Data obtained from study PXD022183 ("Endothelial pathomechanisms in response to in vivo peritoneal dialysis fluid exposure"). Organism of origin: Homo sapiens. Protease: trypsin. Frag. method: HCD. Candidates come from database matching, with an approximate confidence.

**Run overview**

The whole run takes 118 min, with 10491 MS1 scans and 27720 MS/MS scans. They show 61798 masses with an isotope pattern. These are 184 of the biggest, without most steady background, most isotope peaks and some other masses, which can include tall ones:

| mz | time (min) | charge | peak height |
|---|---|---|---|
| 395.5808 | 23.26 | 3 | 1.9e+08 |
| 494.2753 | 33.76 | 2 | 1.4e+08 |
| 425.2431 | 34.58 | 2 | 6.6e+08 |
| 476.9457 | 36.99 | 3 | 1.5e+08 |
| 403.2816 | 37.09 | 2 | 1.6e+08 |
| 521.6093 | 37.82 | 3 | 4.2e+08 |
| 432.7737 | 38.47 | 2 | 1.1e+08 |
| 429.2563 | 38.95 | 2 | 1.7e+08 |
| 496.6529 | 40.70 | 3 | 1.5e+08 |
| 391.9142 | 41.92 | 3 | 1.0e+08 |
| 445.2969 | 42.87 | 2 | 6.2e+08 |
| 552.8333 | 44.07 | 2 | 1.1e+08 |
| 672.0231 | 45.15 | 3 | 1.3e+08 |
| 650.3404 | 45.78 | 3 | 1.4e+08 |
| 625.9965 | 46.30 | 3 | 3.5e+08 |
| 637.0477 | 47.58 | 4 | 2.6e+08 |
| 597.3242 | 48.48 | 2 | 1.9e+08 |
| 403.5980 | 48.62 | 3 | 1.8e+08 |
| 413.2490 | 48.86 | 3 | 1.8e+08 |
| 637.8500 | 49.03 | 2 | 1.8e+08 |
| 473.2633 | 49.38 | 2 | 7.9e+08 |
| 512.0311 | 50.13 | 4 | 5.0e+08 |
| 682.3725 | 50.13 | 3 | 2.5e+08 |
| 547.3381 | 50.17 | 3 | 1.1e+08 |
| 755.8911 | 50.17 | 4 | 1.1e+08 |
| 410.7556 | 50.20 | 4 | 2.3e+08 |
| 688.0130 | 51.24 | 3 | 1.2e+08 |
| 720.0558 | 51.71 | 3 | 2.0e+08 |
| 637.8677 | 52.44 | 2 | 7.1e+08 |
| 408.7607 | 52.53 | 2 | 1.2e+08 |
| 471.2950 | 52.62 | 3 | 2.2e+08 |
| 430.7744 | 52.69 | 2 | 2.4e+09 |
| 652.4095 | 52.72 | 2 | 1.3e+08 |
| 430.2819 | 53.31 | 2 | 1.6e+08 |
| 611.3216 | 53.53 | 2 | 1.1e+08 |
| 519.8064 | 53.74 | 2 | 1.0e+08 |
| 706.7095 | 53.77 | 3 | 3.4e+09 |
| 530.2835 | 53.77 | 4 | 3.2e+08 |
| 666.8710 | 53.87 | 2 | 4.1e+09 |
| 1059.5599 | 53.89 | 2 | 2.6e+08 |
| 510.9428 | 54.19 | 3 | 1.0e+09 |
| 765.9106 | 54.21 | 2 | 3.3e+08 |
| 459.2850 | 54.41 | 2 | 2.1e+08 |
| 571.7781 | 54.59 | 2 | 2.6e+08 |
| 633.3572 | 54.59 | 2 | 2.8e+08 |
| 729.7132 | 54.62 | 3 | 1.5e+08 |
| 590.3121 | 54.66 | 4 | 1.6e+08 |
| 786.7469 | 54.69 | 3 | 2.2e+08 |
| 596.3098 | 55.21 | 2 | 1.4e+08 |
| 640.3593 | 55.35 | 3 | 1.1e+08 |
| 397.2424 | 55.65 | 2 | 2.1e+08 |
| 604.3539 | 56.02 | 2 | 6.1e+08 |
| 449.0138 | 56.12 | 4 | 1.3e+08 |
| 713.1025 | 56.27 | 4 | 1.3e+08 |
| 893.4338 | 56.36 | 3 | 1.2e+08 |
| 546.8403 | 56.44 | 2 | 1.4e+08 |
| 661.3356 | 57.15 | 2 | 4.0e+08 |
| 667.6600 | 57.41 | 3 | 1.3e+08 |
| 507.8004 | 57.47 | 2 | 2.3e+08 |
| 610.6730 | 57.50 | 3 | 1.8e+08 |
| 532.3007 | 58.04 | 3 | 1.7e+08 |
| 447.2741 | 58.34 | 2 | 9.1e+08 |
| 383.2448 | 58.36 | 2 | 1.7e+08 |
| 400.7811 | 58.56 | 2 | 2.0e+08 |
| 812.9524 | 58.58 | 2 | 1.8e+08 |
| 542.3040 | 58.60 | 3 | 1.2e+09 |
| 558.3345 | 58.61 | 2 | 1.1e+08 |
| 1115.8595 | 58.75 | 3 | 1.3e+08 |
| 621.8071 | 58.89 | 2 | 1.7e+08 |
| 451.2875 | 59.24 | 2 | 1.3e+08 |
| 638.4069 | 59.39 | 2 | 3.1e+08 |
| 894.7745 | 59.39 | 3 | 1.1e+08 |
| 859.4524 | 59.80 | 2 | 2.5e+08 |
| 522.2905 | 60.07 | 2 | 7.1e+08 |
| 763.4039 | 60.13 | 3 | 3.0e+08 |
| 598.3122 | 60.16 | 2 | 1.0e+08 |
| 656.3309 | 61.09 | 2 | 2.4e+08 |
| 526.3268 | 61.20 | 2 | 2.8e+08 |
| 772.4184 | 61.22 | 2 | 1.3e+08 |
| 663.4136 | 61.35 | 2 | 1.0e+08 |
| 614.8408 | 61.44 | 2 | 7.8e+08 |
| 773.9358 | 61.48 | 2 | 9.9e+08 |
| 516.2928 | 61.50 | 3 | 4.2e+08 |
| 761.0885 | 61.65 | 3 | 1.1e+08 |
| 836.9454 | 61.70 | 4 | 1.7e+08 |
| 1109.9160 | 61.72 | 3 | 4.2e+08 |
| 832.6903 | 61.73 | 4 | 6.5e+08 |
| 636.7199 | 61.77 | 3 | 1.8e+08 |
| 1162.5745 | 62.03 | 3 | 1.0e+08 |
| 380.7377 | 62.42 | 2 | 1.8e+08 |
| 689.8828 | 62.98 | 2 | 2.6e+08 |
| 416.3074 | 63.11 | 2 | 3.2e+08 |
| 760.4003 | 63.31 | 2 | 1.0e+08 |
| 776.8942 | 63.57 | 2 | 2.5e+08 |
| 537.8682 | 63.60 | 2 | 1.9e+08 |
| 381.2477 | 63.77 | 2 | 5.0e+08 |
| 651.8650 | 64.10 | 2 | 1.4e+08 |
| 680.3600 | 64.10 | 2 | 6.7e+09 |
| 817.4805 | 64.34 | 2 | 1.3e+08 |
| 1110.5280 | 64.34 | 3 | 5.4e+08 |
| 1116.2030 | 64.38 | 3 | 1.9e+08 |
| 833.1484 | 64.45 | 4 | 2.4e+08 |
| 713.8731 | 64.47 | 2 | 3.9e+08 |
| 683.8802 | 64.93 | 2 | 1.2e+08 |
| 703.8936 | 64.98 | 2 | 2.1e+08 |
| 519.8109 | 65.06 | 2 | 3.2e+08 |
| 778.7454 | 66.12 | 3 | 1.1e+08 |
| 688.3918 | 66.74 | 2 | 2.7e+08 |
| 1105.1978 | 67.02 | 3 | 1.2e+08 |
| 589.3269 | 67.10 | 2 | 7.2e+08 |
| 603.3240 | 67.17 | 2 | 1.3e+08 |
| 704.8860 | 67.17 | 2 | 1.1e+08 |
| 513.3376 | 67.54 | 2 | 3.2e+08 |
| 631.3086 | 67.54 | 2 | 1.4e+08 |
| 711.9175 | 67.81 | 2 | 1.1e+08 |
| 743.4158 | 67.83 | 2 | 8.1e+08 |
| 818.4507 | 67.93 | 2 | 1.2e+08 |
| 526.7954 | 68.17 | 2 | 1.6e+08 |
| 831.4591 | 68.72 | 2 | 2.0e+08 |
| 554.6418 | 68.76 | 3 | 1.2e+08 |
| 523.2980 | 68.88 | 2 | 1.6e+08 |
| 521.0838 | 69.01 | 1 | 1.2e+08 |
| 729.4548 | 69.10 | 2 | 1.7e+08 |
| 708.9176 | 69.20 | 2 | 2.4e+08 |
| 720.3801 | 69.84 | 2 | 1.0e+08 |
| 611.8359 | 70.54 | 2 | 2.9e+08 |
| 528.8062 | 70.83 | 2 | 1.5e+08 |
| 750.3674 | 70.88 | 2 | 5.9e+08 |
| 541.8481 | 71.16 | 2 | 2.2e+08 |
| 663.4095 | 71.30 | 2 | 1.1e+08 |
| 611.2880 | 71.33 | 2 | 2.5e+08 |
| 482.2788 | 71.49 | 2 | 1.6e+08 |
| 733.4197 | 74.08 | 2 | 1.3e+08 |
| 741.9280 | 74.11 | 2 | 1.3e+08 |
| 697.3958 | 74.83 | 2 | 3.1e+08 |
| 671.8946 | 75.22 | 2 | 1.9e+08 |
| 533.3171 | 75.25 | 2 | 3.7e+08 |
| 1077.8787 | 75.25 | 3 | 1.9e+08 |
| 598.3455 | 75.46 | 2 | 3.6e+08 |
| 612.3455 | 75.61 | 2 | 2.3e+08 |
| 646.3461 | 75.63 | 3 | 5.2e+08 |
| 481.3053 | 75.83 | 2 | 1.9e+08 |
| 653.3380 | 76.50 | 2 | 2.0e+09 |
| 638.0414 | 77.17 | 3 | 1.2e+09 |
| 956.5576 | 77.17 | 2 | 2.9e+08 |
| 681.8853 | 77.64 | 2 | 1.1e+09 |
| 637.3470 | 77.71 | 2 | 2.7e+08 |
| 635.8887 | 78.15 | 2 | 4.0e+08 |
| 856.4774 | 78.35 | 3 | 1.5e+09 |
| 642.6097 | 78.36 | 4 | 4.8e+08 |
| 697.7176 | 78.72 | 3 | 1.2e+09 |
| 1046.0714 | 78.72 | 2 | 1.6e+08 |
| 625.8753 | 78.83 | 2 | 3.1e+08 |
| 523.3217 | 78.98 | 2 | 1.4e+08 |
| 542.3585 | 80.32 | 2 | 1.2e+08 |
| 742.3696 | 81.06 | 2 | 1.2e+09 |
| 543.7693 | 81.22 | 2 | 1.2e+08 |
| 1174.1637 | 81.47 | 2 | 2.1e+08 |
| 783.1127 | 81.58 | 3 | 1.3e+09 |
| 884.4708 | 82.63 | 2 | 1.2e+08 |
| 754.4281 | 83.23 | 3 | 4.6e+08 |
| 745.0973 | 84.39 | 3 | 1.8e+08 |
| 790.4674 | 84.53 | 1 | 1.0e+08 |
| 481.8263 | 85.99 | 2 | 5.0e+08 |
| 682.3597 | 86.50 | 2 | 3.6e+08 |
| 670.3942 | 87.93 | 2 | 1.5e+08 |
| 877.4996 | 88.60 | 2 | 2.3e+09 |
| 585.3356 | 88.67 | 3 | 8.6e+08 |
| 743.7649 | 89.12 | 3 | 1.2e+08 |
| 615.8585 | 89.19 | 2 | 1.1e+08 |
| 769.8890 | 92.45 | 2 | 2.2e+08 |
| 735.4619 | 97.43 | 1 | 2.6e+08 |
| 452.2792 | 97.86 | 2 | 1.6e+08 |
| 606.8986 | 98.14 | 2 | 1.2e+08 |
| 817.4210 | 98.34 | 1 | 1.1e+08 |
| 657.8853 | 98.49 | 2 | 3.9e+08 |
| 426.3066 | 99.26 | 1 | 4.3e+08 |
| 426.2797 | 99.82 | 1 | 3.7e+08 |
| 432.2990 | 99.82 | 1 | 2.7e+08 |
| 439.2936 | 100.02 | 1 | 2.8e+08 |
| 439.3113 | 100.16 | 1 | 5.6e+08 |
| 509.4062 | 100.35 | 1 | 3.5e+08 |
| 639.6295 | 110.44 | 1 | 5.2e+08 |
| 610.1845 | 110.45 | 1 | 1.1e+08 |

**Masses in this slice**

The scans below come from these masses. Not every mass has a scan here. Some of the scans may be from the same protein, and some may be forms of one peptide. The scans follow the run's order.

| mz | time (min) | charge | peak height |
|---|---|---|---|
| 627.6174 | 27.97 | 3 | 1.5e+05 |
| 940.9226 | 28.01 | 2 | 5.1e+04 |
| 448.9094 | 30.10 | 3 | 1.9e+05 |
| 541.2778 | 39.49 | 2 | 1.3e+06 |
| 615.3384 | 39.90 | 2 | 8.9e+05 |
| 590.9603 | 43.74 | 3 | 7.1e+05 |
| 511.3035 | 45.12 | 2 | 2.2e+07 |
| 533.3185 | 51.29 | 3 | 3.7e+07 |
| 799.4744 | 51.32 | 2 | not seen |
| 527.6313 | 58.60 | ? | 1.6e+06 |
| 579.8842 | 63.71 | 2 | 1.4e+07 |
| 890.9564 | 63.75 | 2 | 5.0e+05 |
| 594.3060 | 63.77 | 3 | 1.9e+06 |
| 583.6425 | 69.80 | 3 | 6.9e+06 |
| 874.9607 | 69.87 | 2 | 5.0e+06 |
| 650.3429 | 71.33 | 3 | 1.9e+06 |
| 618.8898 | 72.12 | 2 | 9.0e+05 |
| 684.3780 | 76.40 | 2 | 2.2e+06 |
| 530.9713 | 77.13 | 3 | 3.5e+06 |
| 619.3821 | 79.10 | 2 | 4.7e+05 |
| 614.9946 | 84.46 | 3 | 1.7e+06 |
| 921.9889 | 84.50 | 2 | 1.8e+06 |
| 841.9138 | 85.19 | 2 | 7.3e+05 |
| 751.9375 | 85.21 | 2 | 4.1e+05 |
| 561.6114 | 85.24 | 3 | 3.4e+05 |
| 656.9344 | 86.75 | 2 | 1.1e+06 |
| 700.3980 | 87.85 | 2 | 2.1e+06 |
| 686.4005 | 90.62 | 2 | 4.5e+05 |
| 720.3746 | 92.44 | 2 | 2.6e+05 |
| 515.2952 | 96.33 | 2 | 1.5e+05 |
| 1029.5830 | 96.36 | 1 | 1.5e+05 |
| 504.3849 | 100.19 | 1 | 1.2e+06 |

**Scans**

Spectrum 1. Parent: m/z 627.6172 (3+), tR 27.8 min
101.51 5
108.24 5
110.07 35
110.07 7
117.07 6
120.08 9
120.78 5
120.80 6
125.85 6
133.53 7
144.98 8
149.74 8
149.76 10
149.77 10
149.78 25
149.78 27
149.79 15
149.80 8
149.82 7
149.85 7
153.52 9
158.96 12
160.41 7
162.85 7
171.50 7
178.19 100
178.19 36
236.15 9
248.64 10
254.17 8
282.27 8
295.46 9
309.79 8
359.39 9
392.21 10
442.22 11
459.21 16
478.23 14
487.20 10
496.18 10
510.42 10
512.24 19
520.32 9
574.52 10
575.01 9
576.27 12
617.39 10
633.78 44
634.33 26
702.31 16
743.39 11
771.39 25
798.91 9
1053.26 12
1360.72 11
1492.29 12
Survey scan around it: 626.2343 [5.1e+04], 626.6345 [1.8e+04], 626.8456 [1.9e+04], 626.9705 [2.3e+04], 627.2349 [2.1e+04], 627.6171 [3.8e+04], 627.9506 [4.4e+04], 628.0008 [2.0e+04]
Matches:
- (tmt)-TDTSHHDQDHPTFN | almost certain
Marked peaks: imm(H) = 110.07, imm(F) = 120.08, y4 = 478.23, y8 2+ = 487.20, internal HDQD = 496.18, b7 2+ = 512.24, b8 2+ = 576.27, b9 2+ = 633.78, b4 = 634.33, b10 2+ = 702.31, a5 = 743.39, b5 = 771.39

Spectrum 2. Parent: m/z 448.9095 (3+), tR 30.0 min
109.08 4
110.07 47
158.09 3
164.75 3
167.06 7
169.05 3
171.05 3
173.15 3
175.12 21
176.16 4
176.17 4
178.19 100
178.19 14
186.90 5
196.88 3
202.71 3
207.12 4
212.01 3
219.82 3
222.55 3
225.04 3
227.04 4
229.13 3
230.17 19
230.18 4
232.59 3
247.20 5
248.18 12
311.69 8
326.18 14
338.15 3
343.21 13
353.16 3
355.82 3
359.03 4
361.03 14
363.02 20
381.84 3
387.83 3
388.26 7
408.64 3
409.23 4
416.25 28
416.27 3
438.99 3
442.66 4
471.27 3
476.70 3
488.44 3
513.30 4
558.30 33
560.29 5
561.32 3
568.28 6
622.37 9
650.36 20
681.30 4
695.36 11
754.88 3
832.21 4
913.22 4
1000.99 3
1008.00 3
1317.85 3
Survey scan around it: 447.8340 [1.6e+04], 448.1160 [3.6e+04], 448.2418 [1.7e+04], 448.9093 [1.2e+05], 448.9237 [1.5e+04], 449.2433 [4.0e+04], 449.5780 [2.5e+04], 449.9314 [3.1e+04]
Matches:
- (tmt)-WPHHSQPAR | almost certain
Marked peaks: imm(H) = 110.07, y1-NH3 = 158.09, y1 = 175.12, y2-NH3 = 229.13, cleaved tag = 230.17, y3-NH3 = 326.18, y3 = 343.21, internal HSQ = 353.16, a1 = 388.26, b1 = 416.25, y4 = 471.27, b2 = 513.30, y5 = 558.30, a3 = 622.37, b3 = 650.36, y6 = 695.36

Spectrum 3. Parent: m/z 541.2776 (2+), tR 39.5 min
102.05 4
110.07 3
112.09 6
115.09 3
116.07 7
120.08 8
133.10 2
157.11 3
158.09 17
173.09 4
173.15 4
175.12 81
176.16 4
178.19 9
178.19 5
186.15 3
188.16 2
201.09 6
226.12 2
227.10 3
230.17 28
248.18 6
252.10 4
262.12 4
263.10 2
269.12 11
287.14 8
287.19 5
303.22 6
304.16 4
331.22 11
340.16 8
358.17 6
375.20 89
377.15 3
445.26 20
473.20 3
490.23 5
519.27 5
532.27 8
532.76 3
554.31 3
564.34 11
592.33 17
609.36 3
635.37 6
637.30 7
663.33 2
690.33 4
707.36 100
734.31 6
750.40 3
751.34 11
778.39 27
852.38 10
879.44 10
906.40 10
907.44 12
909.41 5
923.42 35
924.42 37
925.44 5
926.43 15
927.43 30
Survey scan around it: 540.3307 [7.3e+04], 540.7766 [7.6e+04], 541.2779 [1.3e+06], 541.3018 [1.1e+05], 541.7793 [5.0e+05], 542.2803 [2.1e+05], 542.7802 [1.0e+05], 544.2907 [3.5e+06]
Matches:
- (tmt)-TNFDAER | almost certain
Marked peaks: imm(E) = 102.05, imm(R-NH3) = 112.09, imm(F) = 120.08, y1-H2O = 157.11, y1-NH3 = 158.09, internal AE-CO = 173.09, y1 = 175.12, internal AE = 201.09, cleaved tag = 230.17, internal NF = 262.12, internal FD = 263.10, y2-NH3 = 287.14, a1 = 303.22, y2 = 304.16, b1 = 331.22, y3-NH3 = 358.17, y3 = 375.20, internal NFD = 377.15, b2 = 445.26, y4-NH3 = 473.20, y4 = 490.23, parent-H2O 2+ = 532.27, parent-NH3 2+ = 532.76, a3 = 564.34, b3 = 592.33, y5 = 637.30, b4-NH3 = 690.33, b4 = 707.36, y6-NH3 = 734.31, a5 = 750.40, y6 = 751.34, b5 = 778.39, a6 = 879.44, b6 = 907.44

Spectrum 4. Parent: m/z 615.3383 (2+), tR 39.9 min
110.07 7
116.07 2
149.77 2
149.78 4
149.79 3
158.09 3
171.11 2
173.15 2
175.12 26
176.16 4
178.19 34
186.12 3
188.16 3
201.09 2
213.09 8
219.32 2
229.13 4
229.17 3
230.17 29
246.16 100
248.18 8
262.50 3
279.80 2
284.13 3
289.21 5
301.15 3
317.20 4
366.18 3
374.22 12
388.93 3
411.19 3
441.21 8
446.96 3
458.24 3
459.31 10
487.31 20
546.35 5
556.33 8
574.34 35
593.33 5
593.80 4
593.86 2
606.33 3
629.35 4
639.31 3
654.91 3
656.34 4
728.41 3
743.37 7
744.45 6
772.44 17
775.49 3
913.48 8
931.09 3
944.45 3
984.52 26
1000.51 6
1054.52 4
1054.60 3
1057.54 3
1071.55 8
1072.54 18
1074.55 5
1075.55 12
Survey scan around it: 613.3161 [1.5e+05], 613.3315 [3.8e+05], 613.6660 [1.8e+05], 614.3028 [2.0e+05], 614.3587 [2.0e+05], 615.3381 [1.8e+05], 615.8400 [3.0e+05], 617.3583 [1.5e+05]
Matches:
- (tmt)-SGLSPTPDAR | almost certain
Marked peaks: y1-NH3 = 158.09, internal GL = 171.11, y1 = 175.12, internal PD = 213.09, y2-NH3 = 229.13, cleaved tag = 230.17, y2 = 246.16, internal PDA = 284.13, a1 = 289.21, b1 = 317.20, b2 = 374.22, internal PTPD = 411.19, y4-NH3 = 441.21, y4 = 458.24, a3 = 459.31, b3 = 487.31, a4 = 546.35, b4-H2O = 556.33, b4 = 574.34, parent-H2O 2+ = 606.33, y6-NH3 = 639.31, y6 = 656.34, y7 = 743.37, a6 = 744.45, b6 = 772.44, y9 = 913.48, b8 = 984.52

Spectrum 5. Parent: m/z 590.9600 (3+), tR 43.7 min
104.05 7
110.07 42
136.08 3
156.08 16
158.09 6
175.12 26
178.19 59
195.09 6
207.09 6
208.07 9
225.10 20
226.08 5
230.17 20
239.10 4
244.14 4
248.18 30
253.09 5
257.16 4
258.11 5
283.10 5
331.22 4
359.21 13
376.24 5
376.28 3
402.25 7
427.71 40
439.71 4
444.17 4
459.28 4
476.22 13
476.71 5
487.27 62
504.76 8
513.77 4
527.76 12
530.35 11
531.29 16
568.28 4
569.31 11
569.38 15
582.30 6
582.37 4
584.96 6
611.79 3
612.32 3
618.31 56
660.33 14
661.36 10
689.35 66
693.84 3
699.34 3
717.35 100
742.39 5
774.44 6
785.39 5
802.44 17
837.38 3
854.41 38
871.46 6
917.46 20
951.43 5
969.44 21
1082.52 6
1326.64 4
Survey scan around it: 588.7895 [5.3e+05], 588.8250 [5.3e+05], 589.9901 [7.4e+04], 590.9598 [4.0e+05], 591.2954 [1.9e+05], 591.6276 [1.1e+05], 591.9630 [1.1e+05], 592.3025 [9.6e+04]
Matches:
- (tmt)-EQMALN(deam)HGEEQVR | almost certain
Marked peaks: imm(M) = 104.05, imm(H) = 110.07, y1-NH3 = 158.09, y1 = 175.12, internal HG = 195.09, internal N(deam)H-CO = 225.10, cleaved tag = 230.17, internal N(deam)H = 253.09, y2-NH3 = 257.16, internal EQ = 258.11, a1 = 331.22, b1 = 359.21, y3 = 402.25, y7 2+ = 427.71, internal GEEQ = 444.17, a2 = 459.28, y8-H2O 2+ = 476.22, y8-NH3 2+ = 476.71, b2 = 487.27, b7 2+ = 527.76, y4 = 531.29, y10-H2O 2+ = 568.28, parent-H2O 3+ = 584.96, b9-H2O 2+ = 611.79, b3 = 618.31, y5 = 660.33, a4 = 661.36, b4 = 689.35, y6-H2O = 699.34, y6 = 717.35, a5 = 774.44, b5 = 802.44, y7-NH3 = 837.38, y7 = 854.41, b6 = 917.46, y8-H2O = 951.43, y8 = 969.44, y9 = 1082.52

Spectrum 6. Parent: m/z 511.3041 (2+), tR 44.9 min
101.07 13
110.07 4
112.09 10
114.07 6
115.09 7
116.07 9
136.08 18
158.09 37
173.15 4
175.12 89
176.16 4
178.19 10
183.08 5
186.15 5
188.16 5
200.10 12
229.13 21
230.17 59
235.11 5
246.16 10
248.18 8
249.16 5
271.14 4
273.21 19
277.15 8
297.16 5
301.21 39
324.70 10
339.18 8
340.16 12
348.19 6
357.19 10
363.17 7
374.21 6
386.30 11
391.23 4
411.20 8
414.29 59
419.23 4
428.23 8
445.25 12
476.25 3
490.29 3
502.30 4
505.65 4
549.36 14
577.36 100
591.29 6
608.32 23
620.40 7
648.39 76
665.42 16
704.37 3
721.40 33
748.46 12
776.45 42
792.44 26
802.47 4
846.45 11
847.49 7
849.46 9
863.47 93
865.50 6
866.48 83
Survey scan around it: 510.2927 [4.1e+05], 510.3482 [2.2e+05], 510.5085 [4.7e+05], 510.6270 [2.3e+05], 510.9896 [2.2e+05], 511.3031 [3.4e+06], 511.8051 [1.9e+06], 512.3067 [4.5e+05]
Matches:
- (tmt)-ALYAQAR | almost certain
Marked peaks: imm(Q) = 101.07, imm(R-NH3) = 112.09, imm(Y) = 136.08, y1-NH3 = 158.09, y1 = 175.12, internal AQ = 200.10, y2-NH3 = 229.13, cleaved tag = 230.17, internal YA = 235.11, y2 = 246.16, internal LY-CO = 249.16, internal AQA = 271.14, a1 = 273.21, internal LY = 277.15, b1 = 301.21, internal LYA = 348.19, y3-NH3 = 357.19, internal YAQ = 363.17, y3 = 374.21, a2 = 386.30, b2 = 414.29, y4-NH3 = 428.23, y4 = 445.25, internal LYAQ = 476.25, parent-H2O 2+ = 502.30, a3 = 549.36, b3 = 577.36, y5-NH3 = 591.29, y5 = 608.32, a4 = 620.40, b4 = 648.39, y6-NH3 = 704.37, y6 = 721.40, a5 = 748.46, b5 = 776.45, b6 = 847.49

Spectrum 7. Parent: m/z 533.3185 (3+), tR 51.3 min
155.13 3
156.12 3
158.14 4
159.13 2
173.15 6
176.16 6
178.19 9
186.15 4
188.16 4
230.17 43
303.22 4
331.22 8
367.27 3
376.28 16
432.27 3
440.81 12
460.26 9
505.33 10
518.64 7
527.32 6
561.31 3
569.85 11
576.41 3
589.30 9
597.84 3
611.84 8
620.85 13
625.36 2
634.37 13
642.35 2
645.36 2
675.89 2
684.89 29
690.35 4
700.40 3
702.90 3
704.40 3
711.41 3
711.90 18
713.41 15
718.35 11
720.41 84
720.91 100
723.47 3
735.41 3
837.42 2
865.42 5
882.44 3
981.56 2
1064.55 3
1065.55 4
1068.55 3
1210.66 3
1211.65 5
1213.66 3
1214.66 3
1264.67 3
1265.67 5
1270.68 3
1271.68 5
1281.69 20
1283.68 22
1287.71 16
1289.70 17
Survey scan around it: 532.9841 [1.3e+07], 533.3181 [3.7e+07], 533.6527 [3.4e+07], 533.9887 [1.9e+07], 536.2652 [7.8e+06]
Matches:
- (tmt)-TEEEFK(tmt)K(tmt) | almost certain
Marked peaks: cleaved tag = 230.17, a1 = 303.22, b1 = 331.22, y2 2+ = 367.27, y1 = 376.28, a2 = 432.27, y3 2+ = 440.81, b2 = 460.26, y4 2+ = 505.33, parent-H2O 3+ = 527.32, a3 = 561.31, y5 2+ = 569.85, b3 = 589.30, b6 2+ = 611.84, y6-H2O 2+ = 625.36, y6 2+ = 634.37, a4 = 690.35, b4 = 718.35, a5 = 837.42, b5 = 865.42

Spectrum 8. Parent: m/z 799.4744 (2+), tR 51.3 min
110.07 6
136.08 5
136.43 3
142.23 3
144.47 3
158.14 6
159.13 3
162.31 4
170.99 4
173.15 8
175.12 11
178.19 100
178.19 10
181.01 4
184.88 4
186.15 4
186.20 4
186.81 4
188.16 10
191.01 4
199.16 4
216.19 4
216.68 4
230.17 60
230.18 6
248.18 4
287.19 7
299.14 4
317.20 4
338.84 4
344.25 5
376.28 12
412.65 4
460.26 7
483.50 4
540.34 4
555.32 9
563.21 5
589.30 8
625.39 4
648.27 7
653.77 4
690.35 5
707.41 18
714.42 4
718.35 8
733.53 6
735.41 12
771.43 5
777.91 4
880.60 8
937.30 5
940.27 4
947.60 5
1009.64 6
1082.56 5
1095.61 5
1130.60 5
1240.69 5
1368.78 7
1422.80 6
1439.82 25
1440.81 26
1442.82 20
Same neutral mass as scan 7, at another charge and at about the same time. Recurring here: scan 7's b2, b3, b4 and y1.
Matches:
- (tmt)-TEEEFK(tmt)K(tmt) | highly likely
Marked peaks: cleaved tag = 230.17, y1 = 376.28, b2 = 460.26, b3 = 589.30, a4 = 690.35, b4 = 718.35, y2 = 733.53, y3 = 880.60, y4 = 1009.64

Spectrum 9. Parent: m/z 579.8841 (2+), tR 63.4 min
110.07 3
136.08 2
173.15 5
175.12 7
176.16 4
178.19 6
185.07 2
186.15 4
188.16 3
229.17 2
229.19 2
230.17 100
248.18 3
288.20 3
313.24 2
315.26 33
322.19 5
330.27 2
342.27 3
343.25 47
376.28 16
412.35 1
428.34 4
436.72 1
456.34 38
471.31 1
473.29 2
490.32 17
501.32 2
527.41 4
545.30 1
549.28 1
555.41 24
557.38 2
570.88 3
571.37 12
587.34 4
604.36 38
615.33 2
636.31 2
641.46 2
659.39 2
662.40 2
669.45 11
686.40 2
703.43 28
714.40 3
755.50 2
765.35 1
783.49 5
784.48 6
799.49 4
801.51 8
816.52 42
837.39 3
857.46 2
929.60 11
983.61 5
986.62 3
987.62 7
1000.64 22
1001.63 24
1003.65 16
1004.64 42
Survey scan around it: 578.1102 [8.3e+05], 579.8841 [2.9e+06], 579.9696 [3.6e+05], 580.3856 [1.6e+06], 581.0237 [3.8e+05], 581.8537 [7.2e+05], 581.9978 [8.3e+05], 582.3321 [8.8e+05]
Matches: none found

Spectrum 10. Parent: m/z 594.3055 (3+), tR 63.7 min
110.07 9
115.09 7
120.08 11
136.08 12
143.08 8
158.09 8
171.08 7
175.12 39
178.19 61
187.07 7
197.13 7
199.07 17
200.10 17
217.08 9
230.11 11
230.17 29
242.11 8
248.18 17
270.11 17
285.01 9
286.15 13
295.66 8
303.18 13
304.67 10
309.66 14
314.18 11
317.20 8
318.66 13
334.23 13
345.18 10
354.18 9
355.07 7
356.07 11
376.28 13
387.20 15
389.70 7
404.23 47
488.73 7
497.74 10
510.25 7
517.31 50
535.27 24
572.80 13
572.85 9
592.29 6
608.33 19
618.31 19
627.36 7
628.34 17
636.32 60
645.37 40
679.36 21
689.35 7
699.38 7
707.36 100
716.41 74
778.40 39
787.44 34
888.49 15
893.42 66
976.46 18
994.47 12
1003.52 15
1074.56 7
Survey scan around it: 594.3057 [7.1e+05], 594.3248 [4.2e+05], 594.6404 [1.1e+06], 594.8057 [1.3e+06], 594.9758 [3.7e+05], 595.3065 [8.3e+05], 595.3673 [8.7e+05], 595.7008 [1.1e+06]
Matches:
- (tmt)-SW(diox)TAADTAAQITQR | highly likely
Marked peaks: internal AA-CO = 115.09, internal AA = 143.08, y1-NH3 = 158.09, y1 = 175.12, internal AD = 187.07, internal DT-H2O = 199.07, internal AQ = 200.10, internal DT = 217.08, internal TQ = 230.11, cleaved tag = 230.17, y2-NH3 = 286.15, y2 = 303.18, y5-H2O 2+ = 314.18, b1 = 317.20, y3-NH3 = 387.20, y3 = 404.23, y4 = 517.31, b2 = 535.27, a3 = 608.33, b3-H2O = 618.31, y5-H2O = 627.36, y5-NH3 = 628.34, b3 = 636.32, y5 = 645.37, a4 = 679.36, b4-H2O = 689.35, y6-NH3 = 699.38, b4 = 707.36, y6 = 716.41, b5 = 778.40, y7 = 787.44, y8 = 888.49, b6 = 893.42, b7-H2O = 976.46, b7 = 994.47, y9 = 1003.52, y10 = 1074.56

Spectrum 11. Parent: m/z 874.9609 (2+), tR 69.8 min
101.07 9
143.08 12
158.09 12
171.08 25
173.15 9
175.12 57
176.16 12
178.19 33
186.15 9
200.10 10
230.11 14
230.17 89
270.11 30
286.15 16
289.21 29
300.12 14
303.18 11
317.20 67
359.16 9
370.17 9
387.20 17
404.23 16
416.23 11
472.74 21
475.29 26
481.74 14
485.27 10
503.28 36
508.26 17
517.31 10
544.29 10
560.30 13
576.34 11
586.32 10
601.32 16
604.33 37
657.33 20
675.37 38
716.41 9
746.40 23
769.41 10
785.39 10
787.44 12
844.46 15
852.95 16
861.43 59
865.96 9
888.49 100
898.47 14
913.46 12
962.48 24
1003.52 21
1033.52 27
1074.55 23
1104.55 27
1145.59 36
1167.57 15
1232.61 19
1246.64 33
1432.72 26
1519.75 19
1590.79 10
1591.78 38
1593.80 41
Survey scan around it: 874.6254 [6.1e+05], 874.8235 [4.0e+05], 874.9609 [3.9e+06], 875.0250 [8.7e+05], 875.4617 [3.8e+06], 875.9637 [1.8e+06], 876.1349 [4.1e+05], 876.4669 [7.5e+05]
Against scan 10, this peptide measures about 31.99 Da lighter. Recurring here: scan 10's y2, y3, y4, y6, y7, y8, y9 and y10. Shifted by that mass: scan 10's b2 to 503.28, b3 to 604.33, b4 to 675.37, b5 to 746.40, b6 to 861.43.
Matches:
- (tmt)-SWTAADTAAQITQR | almost certain
Marked peaks: imm(Q) = 101.07, internal AA = 143.08, y1-NH3 = 158.09, y1 = 175.12, internal AQ = 200.10, internal TQ = 230.11, cleaved tag = 230.17, y2-NH3 = 286.15, a1 = 289.21, y2 = 303.18, b1 = 317.20, internal TAAD = 359.16, y3-NH3 = 387.20, y3 = 404.23, a2 = 475.29, b2-H2O = 485.27, b2 = 503.28, y4 = 517.31, a3 = 576.34, b3-H2O = 586.32, b3 = 604.33, b4 = 675.37, y6 = 716.41, b5 = 746.40, y7 = 787.44, b6 = 861.43, parent-H2O 2+ = 865.96, y8 = 888.49, b7 = 962.48, y9 = 1003.52, b8 = 1033.52, y10 = 1074.55, b9 = 1104.55, y11 = 1145.59, b10 = 1232.61, y12 = 1246.64, y13 = 1432.72

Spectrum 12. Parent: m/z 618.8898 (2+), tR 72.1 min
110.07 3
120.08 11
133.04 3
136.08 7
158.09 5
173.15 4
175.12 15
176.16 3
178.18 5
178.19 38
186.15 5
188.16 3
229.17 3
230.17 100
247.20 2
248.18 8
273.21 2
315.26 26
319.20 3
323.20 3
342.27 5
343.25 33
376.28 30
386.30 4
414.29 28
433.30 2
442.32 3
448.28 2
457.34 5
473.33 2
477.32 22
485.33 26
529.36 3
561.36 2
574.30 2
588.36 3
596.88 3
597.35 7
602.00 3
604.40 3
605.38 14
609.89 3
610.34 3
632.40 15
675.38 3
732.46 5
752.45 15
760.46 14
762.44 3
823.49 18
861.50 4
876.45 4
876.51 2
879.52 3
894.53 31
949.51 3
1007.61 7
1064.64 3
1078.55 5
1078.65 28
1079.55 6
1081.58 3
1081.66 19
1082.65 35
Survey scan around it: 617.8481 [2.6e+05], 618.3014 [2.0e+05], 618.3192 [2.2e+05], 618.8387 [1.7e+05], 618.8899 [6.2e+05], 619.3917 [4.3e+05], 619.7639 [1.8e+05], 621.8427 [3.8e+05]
Matches:
- (tmt)-IAAFQTK(tmt) | almost certain
Marked peaks: imm(F) = 120.08, cleaved tag = 230.17, a1 = 315.26, b1 = 343.25, y1 = 376.28, a2 = 386.30, b2 = 414.29, a3 = 457.34, y2 = 477.32, b3 = 485.33, y3-NH3 = 588.36, a4 = 604.40, y3 = 605.38, parent-H2O 2+ = 609.89, b4 = 632.40, a5 = 732.46, y4 = 752.45, b5 = 760.46, y5 = 823.49, b6 = 861.50, y6-H2O = 876.51, y6 = 894.53

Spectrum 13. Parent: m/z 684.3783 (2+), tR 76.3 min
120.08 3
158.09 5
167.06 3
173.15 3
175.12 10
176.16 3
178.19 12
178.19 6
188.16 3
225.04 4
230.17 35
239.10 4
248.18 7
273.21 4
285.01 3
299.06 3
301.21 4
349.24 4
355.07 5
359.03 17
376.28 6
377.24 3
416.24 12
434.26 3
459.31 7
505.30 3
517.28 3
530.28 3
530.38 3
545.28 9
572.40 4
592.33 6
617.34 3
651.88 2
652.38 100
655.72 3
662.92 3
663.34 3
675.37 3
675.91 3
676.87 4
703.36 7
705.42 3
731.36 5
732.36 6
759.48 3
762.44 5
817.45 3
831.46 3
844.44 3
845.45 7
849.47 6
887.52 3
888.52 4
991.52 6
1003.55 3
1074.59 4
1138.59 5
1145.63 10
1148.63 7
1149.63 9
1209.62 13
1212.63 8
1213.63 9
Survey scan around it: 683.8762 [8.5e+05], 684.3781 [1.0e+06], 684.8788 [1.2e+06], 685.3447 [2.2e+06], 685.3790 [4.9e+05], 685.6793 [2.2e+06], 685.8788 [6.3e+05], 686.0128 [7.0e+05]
Matches:
- (tmt)-FGASLGSLSSGR | almost certain
Marked peaks: imm(F) = 120.08, y1-NH3 = 158.09, y1 = 175.12, cleaved tag = 230.17, a1 = 349.24, b1 = 377.24, b2 = 434.26, b3 = 505.30, b4 = 592.33, y7 = 663.34, parent-H2O 2+ = 675.37, b5 = 705.42, b6 = 762.44, b7-H2O = 831.46, y9-H2O = 845.45, b7 = 849.47, y11 = 991.52

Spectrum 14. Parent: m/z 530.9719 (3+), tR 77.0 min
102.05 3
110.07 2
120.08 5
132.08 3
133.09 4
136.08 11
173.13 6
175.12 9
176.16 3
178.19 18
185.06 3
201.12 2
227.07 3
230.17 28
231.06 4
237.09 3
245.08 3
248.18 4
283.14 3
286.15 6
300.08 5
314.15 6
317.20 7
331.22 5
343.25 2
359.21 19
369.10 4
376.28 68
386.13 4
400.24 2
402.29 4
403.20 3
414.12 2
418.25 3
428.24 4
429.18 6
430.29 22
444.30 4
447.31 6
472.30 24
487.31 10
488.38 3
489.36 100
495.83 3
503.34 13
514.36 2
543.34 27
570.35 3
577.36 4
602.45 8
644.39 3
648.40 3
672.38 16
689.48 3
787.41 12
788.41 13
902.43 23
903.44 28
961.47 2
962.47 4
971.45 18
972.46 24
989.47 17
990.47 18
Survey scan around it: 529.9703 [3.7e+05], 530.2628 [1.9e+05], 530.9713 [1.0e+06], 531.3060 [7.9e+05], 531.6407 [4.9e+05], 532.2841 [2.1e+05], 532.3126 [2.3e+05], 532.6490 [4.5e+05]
Matches:
- (tmt)-ELAEDDSILK(tmt) | almost certain
Marked peaks: imm(E) = 102.05, internal SI-CO = 173.13, internal SI = 201.12, internal ED-H2O = 227.07, cleaved tag = 230.17, internal DD = 231.06, internal ED = 245.08, a1 = 331.22, b1 = 359.21, y1 = 376.28, a2 = 444.30, b2 = 472.30, y2 = 489.36, b3 = 543.34, y3 = 602.45, a4 = 644.39, b4 = 672.38, y4 = 689.48, b5 = 787.41, b5 M+1 = 788.41, b6 = 902.43, a7 = 961.47, b7-H2O = 971.45, b7 = 989.47, b7 M+1 = 990.47

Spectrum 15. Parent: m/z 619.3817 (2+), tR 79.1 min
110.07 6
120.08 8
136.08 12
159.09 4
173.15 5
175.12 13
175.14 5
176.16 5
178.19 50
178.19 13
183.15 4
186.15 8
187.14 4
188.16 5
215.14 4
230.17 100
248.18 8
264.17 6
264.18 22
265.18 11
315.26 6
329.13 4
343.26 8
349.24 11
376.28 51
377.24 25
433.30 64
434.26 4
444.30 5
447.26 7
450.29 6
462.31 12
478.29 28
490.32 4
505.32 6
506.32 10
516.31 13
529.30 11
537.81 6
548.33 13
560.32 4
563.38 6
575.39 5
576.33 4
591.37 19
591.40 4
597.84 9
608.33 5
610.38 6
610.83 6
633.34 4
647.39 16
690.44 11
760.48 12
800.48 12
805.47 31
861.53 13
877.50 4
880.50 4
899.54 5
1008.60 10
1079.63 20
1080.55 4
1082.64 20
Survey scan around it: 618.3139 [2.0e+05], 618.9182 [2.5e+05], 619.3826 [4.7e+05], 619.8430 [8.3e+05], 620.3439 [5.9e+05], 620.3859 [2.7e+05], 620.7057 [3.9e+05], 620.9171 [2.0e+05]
Matches:
- (tmt)-FTIVDGK(tmt) | almost certain
Marked peaks: imm(F) = 120.08, cleaved tag = 230.17, a1 = 349.24, y1 = 376.28, b1 = 377.24, y2 = 433.30, a2 = 450.29, b2 = 478.29, y3 = 548.33, a3 = 563.38, b3 = 591.37, parent-H2O 2+ = 610.38, y4 = 647.39, b4 = 690.44, y5 = 760.48, b5 = 805.47, y6 = 861.53

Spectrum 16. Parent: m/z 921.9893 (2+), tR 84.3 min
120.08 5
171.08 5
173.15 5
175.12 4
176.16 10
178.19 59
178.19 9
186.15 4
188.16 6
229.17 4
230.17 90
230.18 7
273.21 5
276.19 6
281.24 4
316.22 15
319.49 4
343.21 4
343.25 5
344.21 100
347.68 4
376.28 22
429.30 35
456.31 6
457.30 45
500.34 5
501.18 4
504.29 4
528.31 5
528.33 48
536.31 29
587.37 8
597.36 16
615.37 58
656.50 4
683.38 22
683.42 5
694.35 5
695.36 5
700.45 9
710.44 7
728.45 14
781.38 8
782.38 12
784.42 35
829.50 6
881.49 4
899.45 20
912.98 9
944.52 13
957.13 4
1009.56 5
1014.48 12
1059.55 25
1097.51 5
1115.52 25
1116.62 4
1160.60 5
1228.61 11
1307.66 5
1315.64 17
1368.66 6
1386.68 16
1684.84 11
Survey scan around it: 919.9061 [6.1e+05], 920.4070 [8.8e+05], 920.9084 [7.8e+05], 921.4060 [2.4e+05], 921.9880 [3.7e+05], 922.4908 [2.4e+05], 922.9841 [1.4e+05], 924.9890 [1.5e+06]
Matches:
- (tmt)-NIASITDDTFC(cam)K(tmt) | almost certain
Marked peaks: imm(F) = 120.08, cleaved tag = 230.17, a1 = 316.22, b1 = 344.21, y1 = 376.28, a2 = 429.30, b2 = 457.30, a3 = 500.34, b3 = 528.33, y2 = 536.31, a4 = 587.37, b4-H2O = 597.36, b4 = 615.37, y3 = 683.38, a5 = 700.45, b5-H2O = 710.44, b5 = 728.45, y4 = 784.42, b6 = 829.50, y5 = 899.45, parent-H2O 2+ = 912.98, b7 = 944.52, y6 = 1014.48, b8 = 1059.55, y7-H2O = 1097.51, y7 = 1115.52, b9 = 1160.60, y8 = 1228.61, b10 = 1307.66, y9 = 1315.64, y10-H2O = 1368.66, y10 = 1386.68

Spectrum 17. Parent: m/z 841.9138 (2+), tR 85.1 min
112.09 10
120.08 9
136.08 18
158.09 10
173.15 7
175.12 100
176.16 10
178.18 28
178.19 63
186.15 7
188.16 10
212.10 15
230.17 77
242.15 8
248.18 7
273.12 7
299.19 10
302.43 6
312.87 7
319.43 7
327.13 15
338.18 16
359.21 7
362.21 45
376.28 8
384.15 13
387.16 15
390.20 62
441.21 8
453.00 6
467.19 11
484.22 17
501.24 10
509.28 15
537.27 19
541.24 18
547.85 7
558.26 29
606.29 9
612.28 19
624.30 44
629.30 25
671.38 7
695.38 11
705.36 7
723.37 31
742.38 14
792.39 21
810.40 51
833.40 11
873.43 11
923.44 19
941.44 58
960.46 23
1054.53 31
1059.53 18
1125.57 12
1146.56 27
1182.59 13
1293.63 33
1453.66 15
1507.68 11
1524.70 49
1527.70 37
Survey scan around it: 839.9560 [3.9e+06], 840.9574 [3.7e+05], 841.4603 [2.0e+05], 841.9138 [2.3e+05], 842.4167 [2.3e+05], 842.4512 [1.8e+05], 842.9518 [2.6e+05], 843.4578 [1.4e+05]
Matches:
- (tmt)-C(cam)FSVSMLAGPNDR | almost certain
Marked peaks: imm(R-NH3) = 112.09, imm(F) = 120.08, y1-NH3 = 158.09, y1 = 175.12, internal PN = 212.10, cleaved tag = 230.17, internal LAG = 242.15, y2-NH3 = 273.12, internal PND = 327.13, a1 = 362.21, internal GPND = 384.15, y3-NH3 = 387.16, b1 = 390.20, y4-NH3 = 484.22, y4 = 501.24, a2 = 509.28, b2 = 537.27, y5-NH3 = 541.24, y5 = 558.26, b3-H2O = 606.29, y6-NH3 = 612.28, b3 = 624.30, y6 = 629.30, a4 = 695.38, b4-H2O = 705.36, b4 = 723.37, y7 = 742.38, b5-H2O = 792.39, b5 = 810.40, parent-NH3 2+ = 833.40, y8 = 873.43, b6-H2O = 923.44, b6 = 941.44, y9 = 960.46, b7 = 1054.53, y10 = 1059.53, b8 = 1125.57, y11 = 1146.56, b9 = 1182.59, y12 = 1293.63

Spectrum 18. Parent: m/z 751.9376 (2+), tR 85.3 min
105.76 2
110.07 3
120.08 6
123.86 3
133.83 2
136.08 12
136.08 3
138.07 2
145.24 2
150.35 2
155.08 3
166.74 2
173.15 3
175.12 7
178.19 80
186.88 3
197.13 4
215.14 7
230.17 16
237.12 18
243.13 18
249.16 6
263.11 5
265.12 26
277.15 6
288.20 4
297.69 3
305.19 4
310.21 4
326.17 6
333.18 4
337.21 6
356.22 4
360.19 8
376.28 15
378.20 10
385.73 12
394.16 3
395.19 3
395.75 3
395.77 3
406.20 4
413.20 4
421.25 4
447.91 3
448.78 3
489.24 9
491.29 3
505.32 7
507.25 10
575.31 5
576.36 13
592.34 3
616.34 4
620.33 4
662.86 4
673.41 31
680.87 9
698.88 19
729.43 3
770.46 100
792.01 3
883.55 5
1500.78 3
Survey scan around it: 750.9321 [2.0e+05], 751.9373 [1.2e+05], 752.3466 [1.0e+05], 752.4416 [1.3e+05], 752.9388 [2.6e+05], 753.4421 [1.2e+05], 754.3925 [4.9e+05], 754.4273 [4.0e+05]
Matches:
- TYIELLPPAEK(tmt) | almost certain
Marked peaks: imm(Y) = 136.08, internal IE-CO = 215.14, cleaved tag = 230.17, a2 = 237.12, internal IE = 243.13, internal YI-CO = 249.16, b2 = 265.12, internal YI = 277.15, internal IEL = 356.22, b3-H2O = 360.19, y1 = 376.28, b3 = 378.20, y5 2+ = 385.73, internal PPAE = 395.19, internal YIE = 406.20, b4-H2O = 489.24, y2 = 505.32, b4 = 507.25, y3 = 576.36, a5 = 592.34, b5 = 620.33, y4 = 673.41, y5 = 770.46, y6 = 883.55

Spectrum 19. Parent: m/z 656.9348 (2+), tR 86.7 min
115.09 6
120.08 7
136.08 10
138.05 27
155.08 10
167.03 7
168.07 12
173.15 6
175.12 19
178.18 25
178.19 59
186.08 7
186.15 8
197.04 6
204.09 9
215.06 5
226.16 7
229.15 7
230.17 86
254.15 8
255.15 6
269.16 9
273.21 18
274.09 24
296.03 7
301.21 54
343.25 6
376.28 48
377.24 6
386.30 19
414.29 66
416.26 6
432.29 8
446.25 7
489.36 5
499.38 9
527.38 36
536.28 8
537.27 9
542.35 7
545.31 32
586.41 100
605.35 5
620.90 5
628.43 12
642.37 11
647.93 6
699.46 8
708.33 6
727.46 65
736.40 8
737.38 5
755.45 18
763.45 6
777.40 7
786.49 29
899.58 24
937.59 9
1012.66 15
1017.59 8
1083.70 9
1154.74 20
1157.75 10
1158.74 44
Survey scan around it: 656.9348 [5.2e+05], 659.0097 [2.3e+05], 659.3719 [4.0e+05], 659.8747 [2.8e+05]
Matches:
- (tmt)-ALLEAPLK(tmt) | almost certain
Marked peaks: cleaved tag = 230.17, a1 = 273.21, b1 = 301.21, y1 = 376.28, a2 = 386.30, b2 = 414.29, y2 = 489.36, a3 = 499.38, b3 = 527.38, y3 = 586.41, parent-H2O 2+ = 647.93, a5 = 699.46, b5 = 727.46, y5 = 786.49, y6 = 899.58, b7 = 937.59, y7 = 1012.66

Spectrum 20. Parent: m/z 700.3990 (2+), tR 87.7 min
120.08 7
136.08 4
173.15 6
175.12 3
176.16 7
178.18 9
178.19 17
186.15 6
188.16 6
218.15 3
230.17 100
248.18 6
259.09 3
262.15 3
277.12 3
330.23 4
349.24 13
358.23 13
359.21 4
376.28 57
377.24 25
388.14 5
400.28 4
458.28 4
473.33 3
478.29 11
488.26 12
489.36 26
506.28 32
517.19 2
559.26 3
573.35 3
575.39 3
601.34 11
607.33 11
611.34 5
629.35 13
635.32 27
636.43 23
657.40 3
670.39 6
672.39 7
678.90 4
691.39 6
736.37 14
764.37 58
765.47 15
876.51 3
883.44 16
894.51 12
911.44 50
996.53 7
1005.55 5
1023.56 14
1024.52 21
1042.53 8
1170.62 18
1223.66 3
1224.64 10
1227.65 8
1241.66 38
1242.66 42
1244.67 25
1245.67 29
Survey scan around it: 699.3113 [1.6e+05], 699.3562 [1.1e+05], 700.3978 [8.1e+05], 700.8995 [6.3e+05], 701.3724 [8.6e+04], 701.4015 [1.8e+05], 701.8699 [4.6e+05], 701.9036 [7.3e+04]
Matches:
- (tmt)-FEEEFIK(tmt) | almost certain
Marked peaks: imm(F) = 120.08, cleaved tag = 230.17, internal EE = 259.09, internal EF = 277.12, a1 = 349.24, y1 = 376.28, b1 = 377.24, internal EEE = 388.14, a2 = 478.29, y2 = 489.36, b2 = 506.28, a3 = 607.33, b3 = 635.32, y3 = 636.43, parent-H2O 2+ = 691.39, a4 = 736.37, b4 = 764.37, y4 = 765.47, y5-H2O = 876.51, a5 = 883.44, y5 = 894.51, b5 = 911.44, a6 = 996.53, y6-H2O = 1005.55, y6 = 1023.56, b6 = 1024.52

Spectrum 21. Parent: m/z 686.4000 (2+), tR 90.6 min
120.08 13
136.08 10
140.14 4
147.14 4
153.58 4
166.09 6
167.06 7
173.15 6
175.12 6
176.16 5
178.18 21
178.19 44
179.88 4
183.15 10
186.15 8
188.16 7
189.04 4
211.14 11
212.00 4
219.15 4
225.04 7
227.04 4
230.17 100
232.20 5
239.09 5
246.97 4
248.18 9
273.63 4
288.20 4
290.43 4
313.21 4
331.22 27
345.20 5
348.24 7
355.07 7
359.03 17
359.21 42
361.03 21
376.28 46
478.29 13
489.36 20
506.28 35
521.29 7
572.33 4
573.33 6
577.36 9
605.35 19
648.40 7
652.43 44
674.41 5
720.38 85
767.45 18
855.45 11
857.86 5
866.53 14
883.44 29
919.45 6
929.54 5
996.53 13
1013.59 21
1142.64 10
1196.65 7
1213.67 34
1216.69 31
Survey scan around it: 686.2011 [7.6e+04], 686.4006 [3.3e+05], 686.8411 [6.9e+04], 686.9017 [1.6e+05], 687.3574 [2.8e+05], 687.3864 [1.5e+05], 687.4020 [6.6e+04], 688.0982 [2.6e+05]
Matches:
- (tmt)-EFVDYLK(tmt) | almost certain
Marked peaks: imm(F) = 120.08, imm(Y) = 136.08, cleaved tag = 230.17, a1 = 331.22, b1 = 359.21, y1 = 376.28, a2 = 478.29, y2 = 489.36, b2 = 506.28, a3 = 577.36, b3 = 605.35, y3 = 652.43, b4 = 720.38, y4 = 767.45, a5 = 855.45, y5 = 866.53, b5 = 883.44, b6 = 996.53, y6 = 1013.59

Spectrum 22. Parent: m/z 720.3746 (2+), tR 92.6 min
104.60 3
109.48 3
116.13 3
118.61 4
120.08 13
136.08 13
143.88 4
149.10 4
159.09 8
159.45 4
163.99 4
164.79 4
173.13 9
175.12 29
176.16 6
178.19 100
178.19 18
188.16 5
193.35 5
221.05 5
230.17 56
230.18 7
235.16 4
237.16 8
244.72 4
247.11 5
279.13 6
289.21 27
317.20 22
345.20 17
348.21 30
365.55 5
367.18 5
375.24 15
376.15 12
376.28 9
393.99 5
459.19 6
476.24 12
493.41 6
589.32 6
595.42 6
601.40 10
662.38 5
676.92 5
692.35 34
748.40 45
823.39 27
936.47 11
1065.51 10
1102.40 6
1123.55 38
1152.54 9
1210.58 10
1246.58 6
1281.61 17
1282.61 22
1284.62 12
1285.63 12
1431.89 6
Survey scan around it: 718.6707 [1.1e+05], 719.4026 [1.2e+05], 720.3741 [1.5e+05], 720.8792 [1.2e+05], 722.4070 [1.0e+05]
Matches:
- (tmt)-SPYDMLESIR | almost certain
Marked peaks: imm(Y) = 136.08, y1 = 175.12, cleaved tag = 230.17, a1 = 289.21, b1 = 317.20, y3 = 375.24, internal PYD = 376.15, b4 = 692.35, y6 = 748.40, b5 = 823.39, b6 = 936.47, b7 = 1065.51, y9 = 1123.55, b8 = 1152.54

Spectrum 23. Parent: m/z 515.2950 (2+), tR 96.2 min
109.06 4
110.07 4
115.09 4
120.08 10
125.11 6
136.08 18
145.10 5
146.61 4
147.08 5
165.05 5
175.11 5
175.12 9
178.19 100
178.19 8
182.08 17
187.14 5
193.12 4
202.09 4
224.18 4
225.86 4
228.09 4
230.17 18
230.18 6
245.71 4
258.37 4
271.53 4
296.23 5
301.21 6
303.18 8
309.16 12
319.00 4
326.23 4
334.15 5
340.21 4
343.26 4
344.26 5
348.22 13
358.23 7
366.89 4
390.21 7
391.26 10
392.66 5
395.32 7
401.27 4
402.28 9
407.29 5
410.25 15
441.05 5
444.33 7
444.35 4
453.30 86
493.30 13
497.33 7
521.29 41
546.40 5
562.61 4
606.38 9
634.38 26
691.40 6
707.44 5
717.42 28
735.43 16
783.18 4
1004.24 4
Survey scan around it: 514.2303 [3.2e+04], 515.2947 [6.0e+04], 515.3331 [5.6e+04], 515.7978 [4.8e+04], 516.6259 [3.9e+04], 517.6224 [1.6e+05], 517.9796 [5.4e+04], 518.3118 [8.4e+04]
Matches:
- (tmt)-AGYLTLY | almost certain
Marked peaks: imm(Y) = 136.08, y1 = 182.08, cleaved tag = 230.17, b1 = 301.21, b2 = 358.23, a3 = 493.30, b3 = 521.29, a4 = 606.38, b4 = 634.38, a5 = 707.44, b5-H2O = 717.42, b5 = 735.43

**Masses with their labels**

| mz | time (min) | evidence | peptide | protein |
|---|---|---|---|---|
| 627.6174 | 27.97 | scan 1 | (tmt)-TDTSHHDQDHPTFN | SERPINA1 |
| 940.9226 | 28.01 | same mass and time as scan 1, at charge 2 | (tmt)-TDTSHHDQDHPTFN | SERPINA1 |
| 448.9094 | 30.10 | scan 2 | (tmt)-WPHHSQPAR | SORBS1 |
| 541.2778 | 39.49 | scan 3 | (tmt)-TNFDAER | ANXA2 (or a close relative) |
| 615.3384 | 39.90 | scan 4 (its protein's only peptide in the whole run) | (tmt)-SGLSPTPDAR | SIGLEC1 (rests on one peptide) |
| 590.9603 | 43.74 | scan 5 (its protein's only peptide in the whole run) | (tmt)-EQMALN(deam)HGEEQVR | BPGM (rests on one peptide) |
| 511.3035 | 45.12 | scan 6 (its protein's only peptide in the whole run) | (tmt)-ALYAQAR | ITIH2 (rests on one peptide) |
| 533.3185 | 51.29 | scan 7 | (tmt)-TEEEFK(tmt)K(tmt) | PDIA3 (or a close relative) |
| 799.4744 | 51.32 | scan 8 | (tmt)-TEEEFK(tmt)K(tmt) | PDIA3 (or a close relative) |
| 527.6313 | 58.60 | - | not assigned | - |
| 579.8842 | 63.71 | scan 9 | not assigned | - |
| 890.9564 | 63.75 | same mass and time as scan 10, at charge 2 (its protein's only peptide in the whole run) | (tmt)-SW(diox)TAADTAAQITQR | HLA-B (or a close relative) (rests on one peptide) |
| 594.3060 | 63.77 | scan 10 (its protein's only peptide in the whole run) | (tmt)-SW(diox)TAADTAAQITQR | HLA-B (or a close relative) (rests on one peptide) |
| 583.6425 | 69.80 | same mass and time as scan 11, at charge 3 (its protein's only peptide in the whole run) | (tmt)-SWTAADTAAQITQR | HLA-B (or a close relative) (rests on one peptide) |
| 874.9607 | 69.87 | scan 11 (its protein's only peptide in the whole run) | (tmt)-SWTAADTAAQITQR | HLA-B (or a close relative) (rests on one peptide) |
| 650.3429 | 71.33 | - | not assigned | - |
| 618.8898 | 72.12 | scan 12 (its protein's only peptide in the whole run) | (tmt)-IAAFQTK(tmt) | HEG1 (rests on one peptide) |
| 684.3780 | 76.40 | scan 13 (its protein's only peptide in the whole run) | (tmt)-FGASLGSLSSGR | ACOX3 (rests on one peptide) |
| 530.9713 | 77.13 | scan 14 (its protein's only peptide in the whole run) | (tmt)-ELAEDDSILK(tmt) | ATP5ME (rests on one peptide) |
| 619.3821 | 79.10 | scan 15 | (tmt)-FTIVDGK(tmt) | SPG7 |
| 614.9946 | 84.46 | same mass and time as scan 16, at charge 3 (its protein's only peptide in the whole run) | (tmt)-NIASITDDTFC(cam)K(tmt) | OGN (rests on one peptide) |
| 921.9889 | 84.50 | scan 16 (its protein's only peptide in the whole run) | (tmt)-NIASITDDTFC(cam)K(tmt) | OGN (rests on one peptide) |
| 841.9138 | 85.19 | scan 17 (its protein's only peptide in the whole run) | (tmt)-C(cam)FSVSMLAGPNDR | UFD1 (rests on one peptide) |
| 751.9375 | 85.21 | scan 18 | TYIELLPPAEK(tmt) | SORBS1 |
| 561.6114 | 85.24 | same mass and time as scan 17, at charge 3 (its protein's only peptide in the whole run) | (tmt)-C(cam)FSVSMLAGPNDR | UFD1 (rests on one peptide) |
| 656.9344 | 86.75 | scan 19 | (tmt)-ALLEAPLK(tmt) | LTBP2 |
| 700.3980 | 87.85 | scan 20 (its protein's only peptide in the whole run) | (tmt)-FEEEFIK(tmt) | SNX9 (rests on one peptide) |
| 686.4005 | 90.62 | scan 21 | (tmt)-EFVDYLK(tmt) | SPG7 |
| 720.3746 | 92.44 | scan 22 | (tmt)-SPYDMLESIR | ANXA2 (or a close relative) |
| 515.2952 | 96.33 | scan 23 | (tmt)-AGYLTLY | PTGIS |
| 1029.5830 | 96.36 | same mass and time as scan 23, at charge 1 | (tmt)-AGYLTLY | PTGIS |
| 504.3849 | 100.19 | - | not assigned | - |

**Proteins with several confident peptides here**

- Scans 2 and 18: 2 peptides of Sorbin and SH3 domain-containing protein 1 (SORBS1, Q9BX66). These scans cover residues 218-226 and 845-855 of its 1292 residues.
- Scans 3 and 22: 2 peptides of Annexin A2 (ANXA2, P07355). These scans cover residues 31-37 and 236-245 of its 339 residues. Each could also come from a close relative.
- Scans 15 and 21: 2 peptides of Mitochondrial inner membrane m-AAA protease component paraplegin (SPG7, Q9UQ90). These scans cover residues 295-301 and 323-329 of its 795 residues.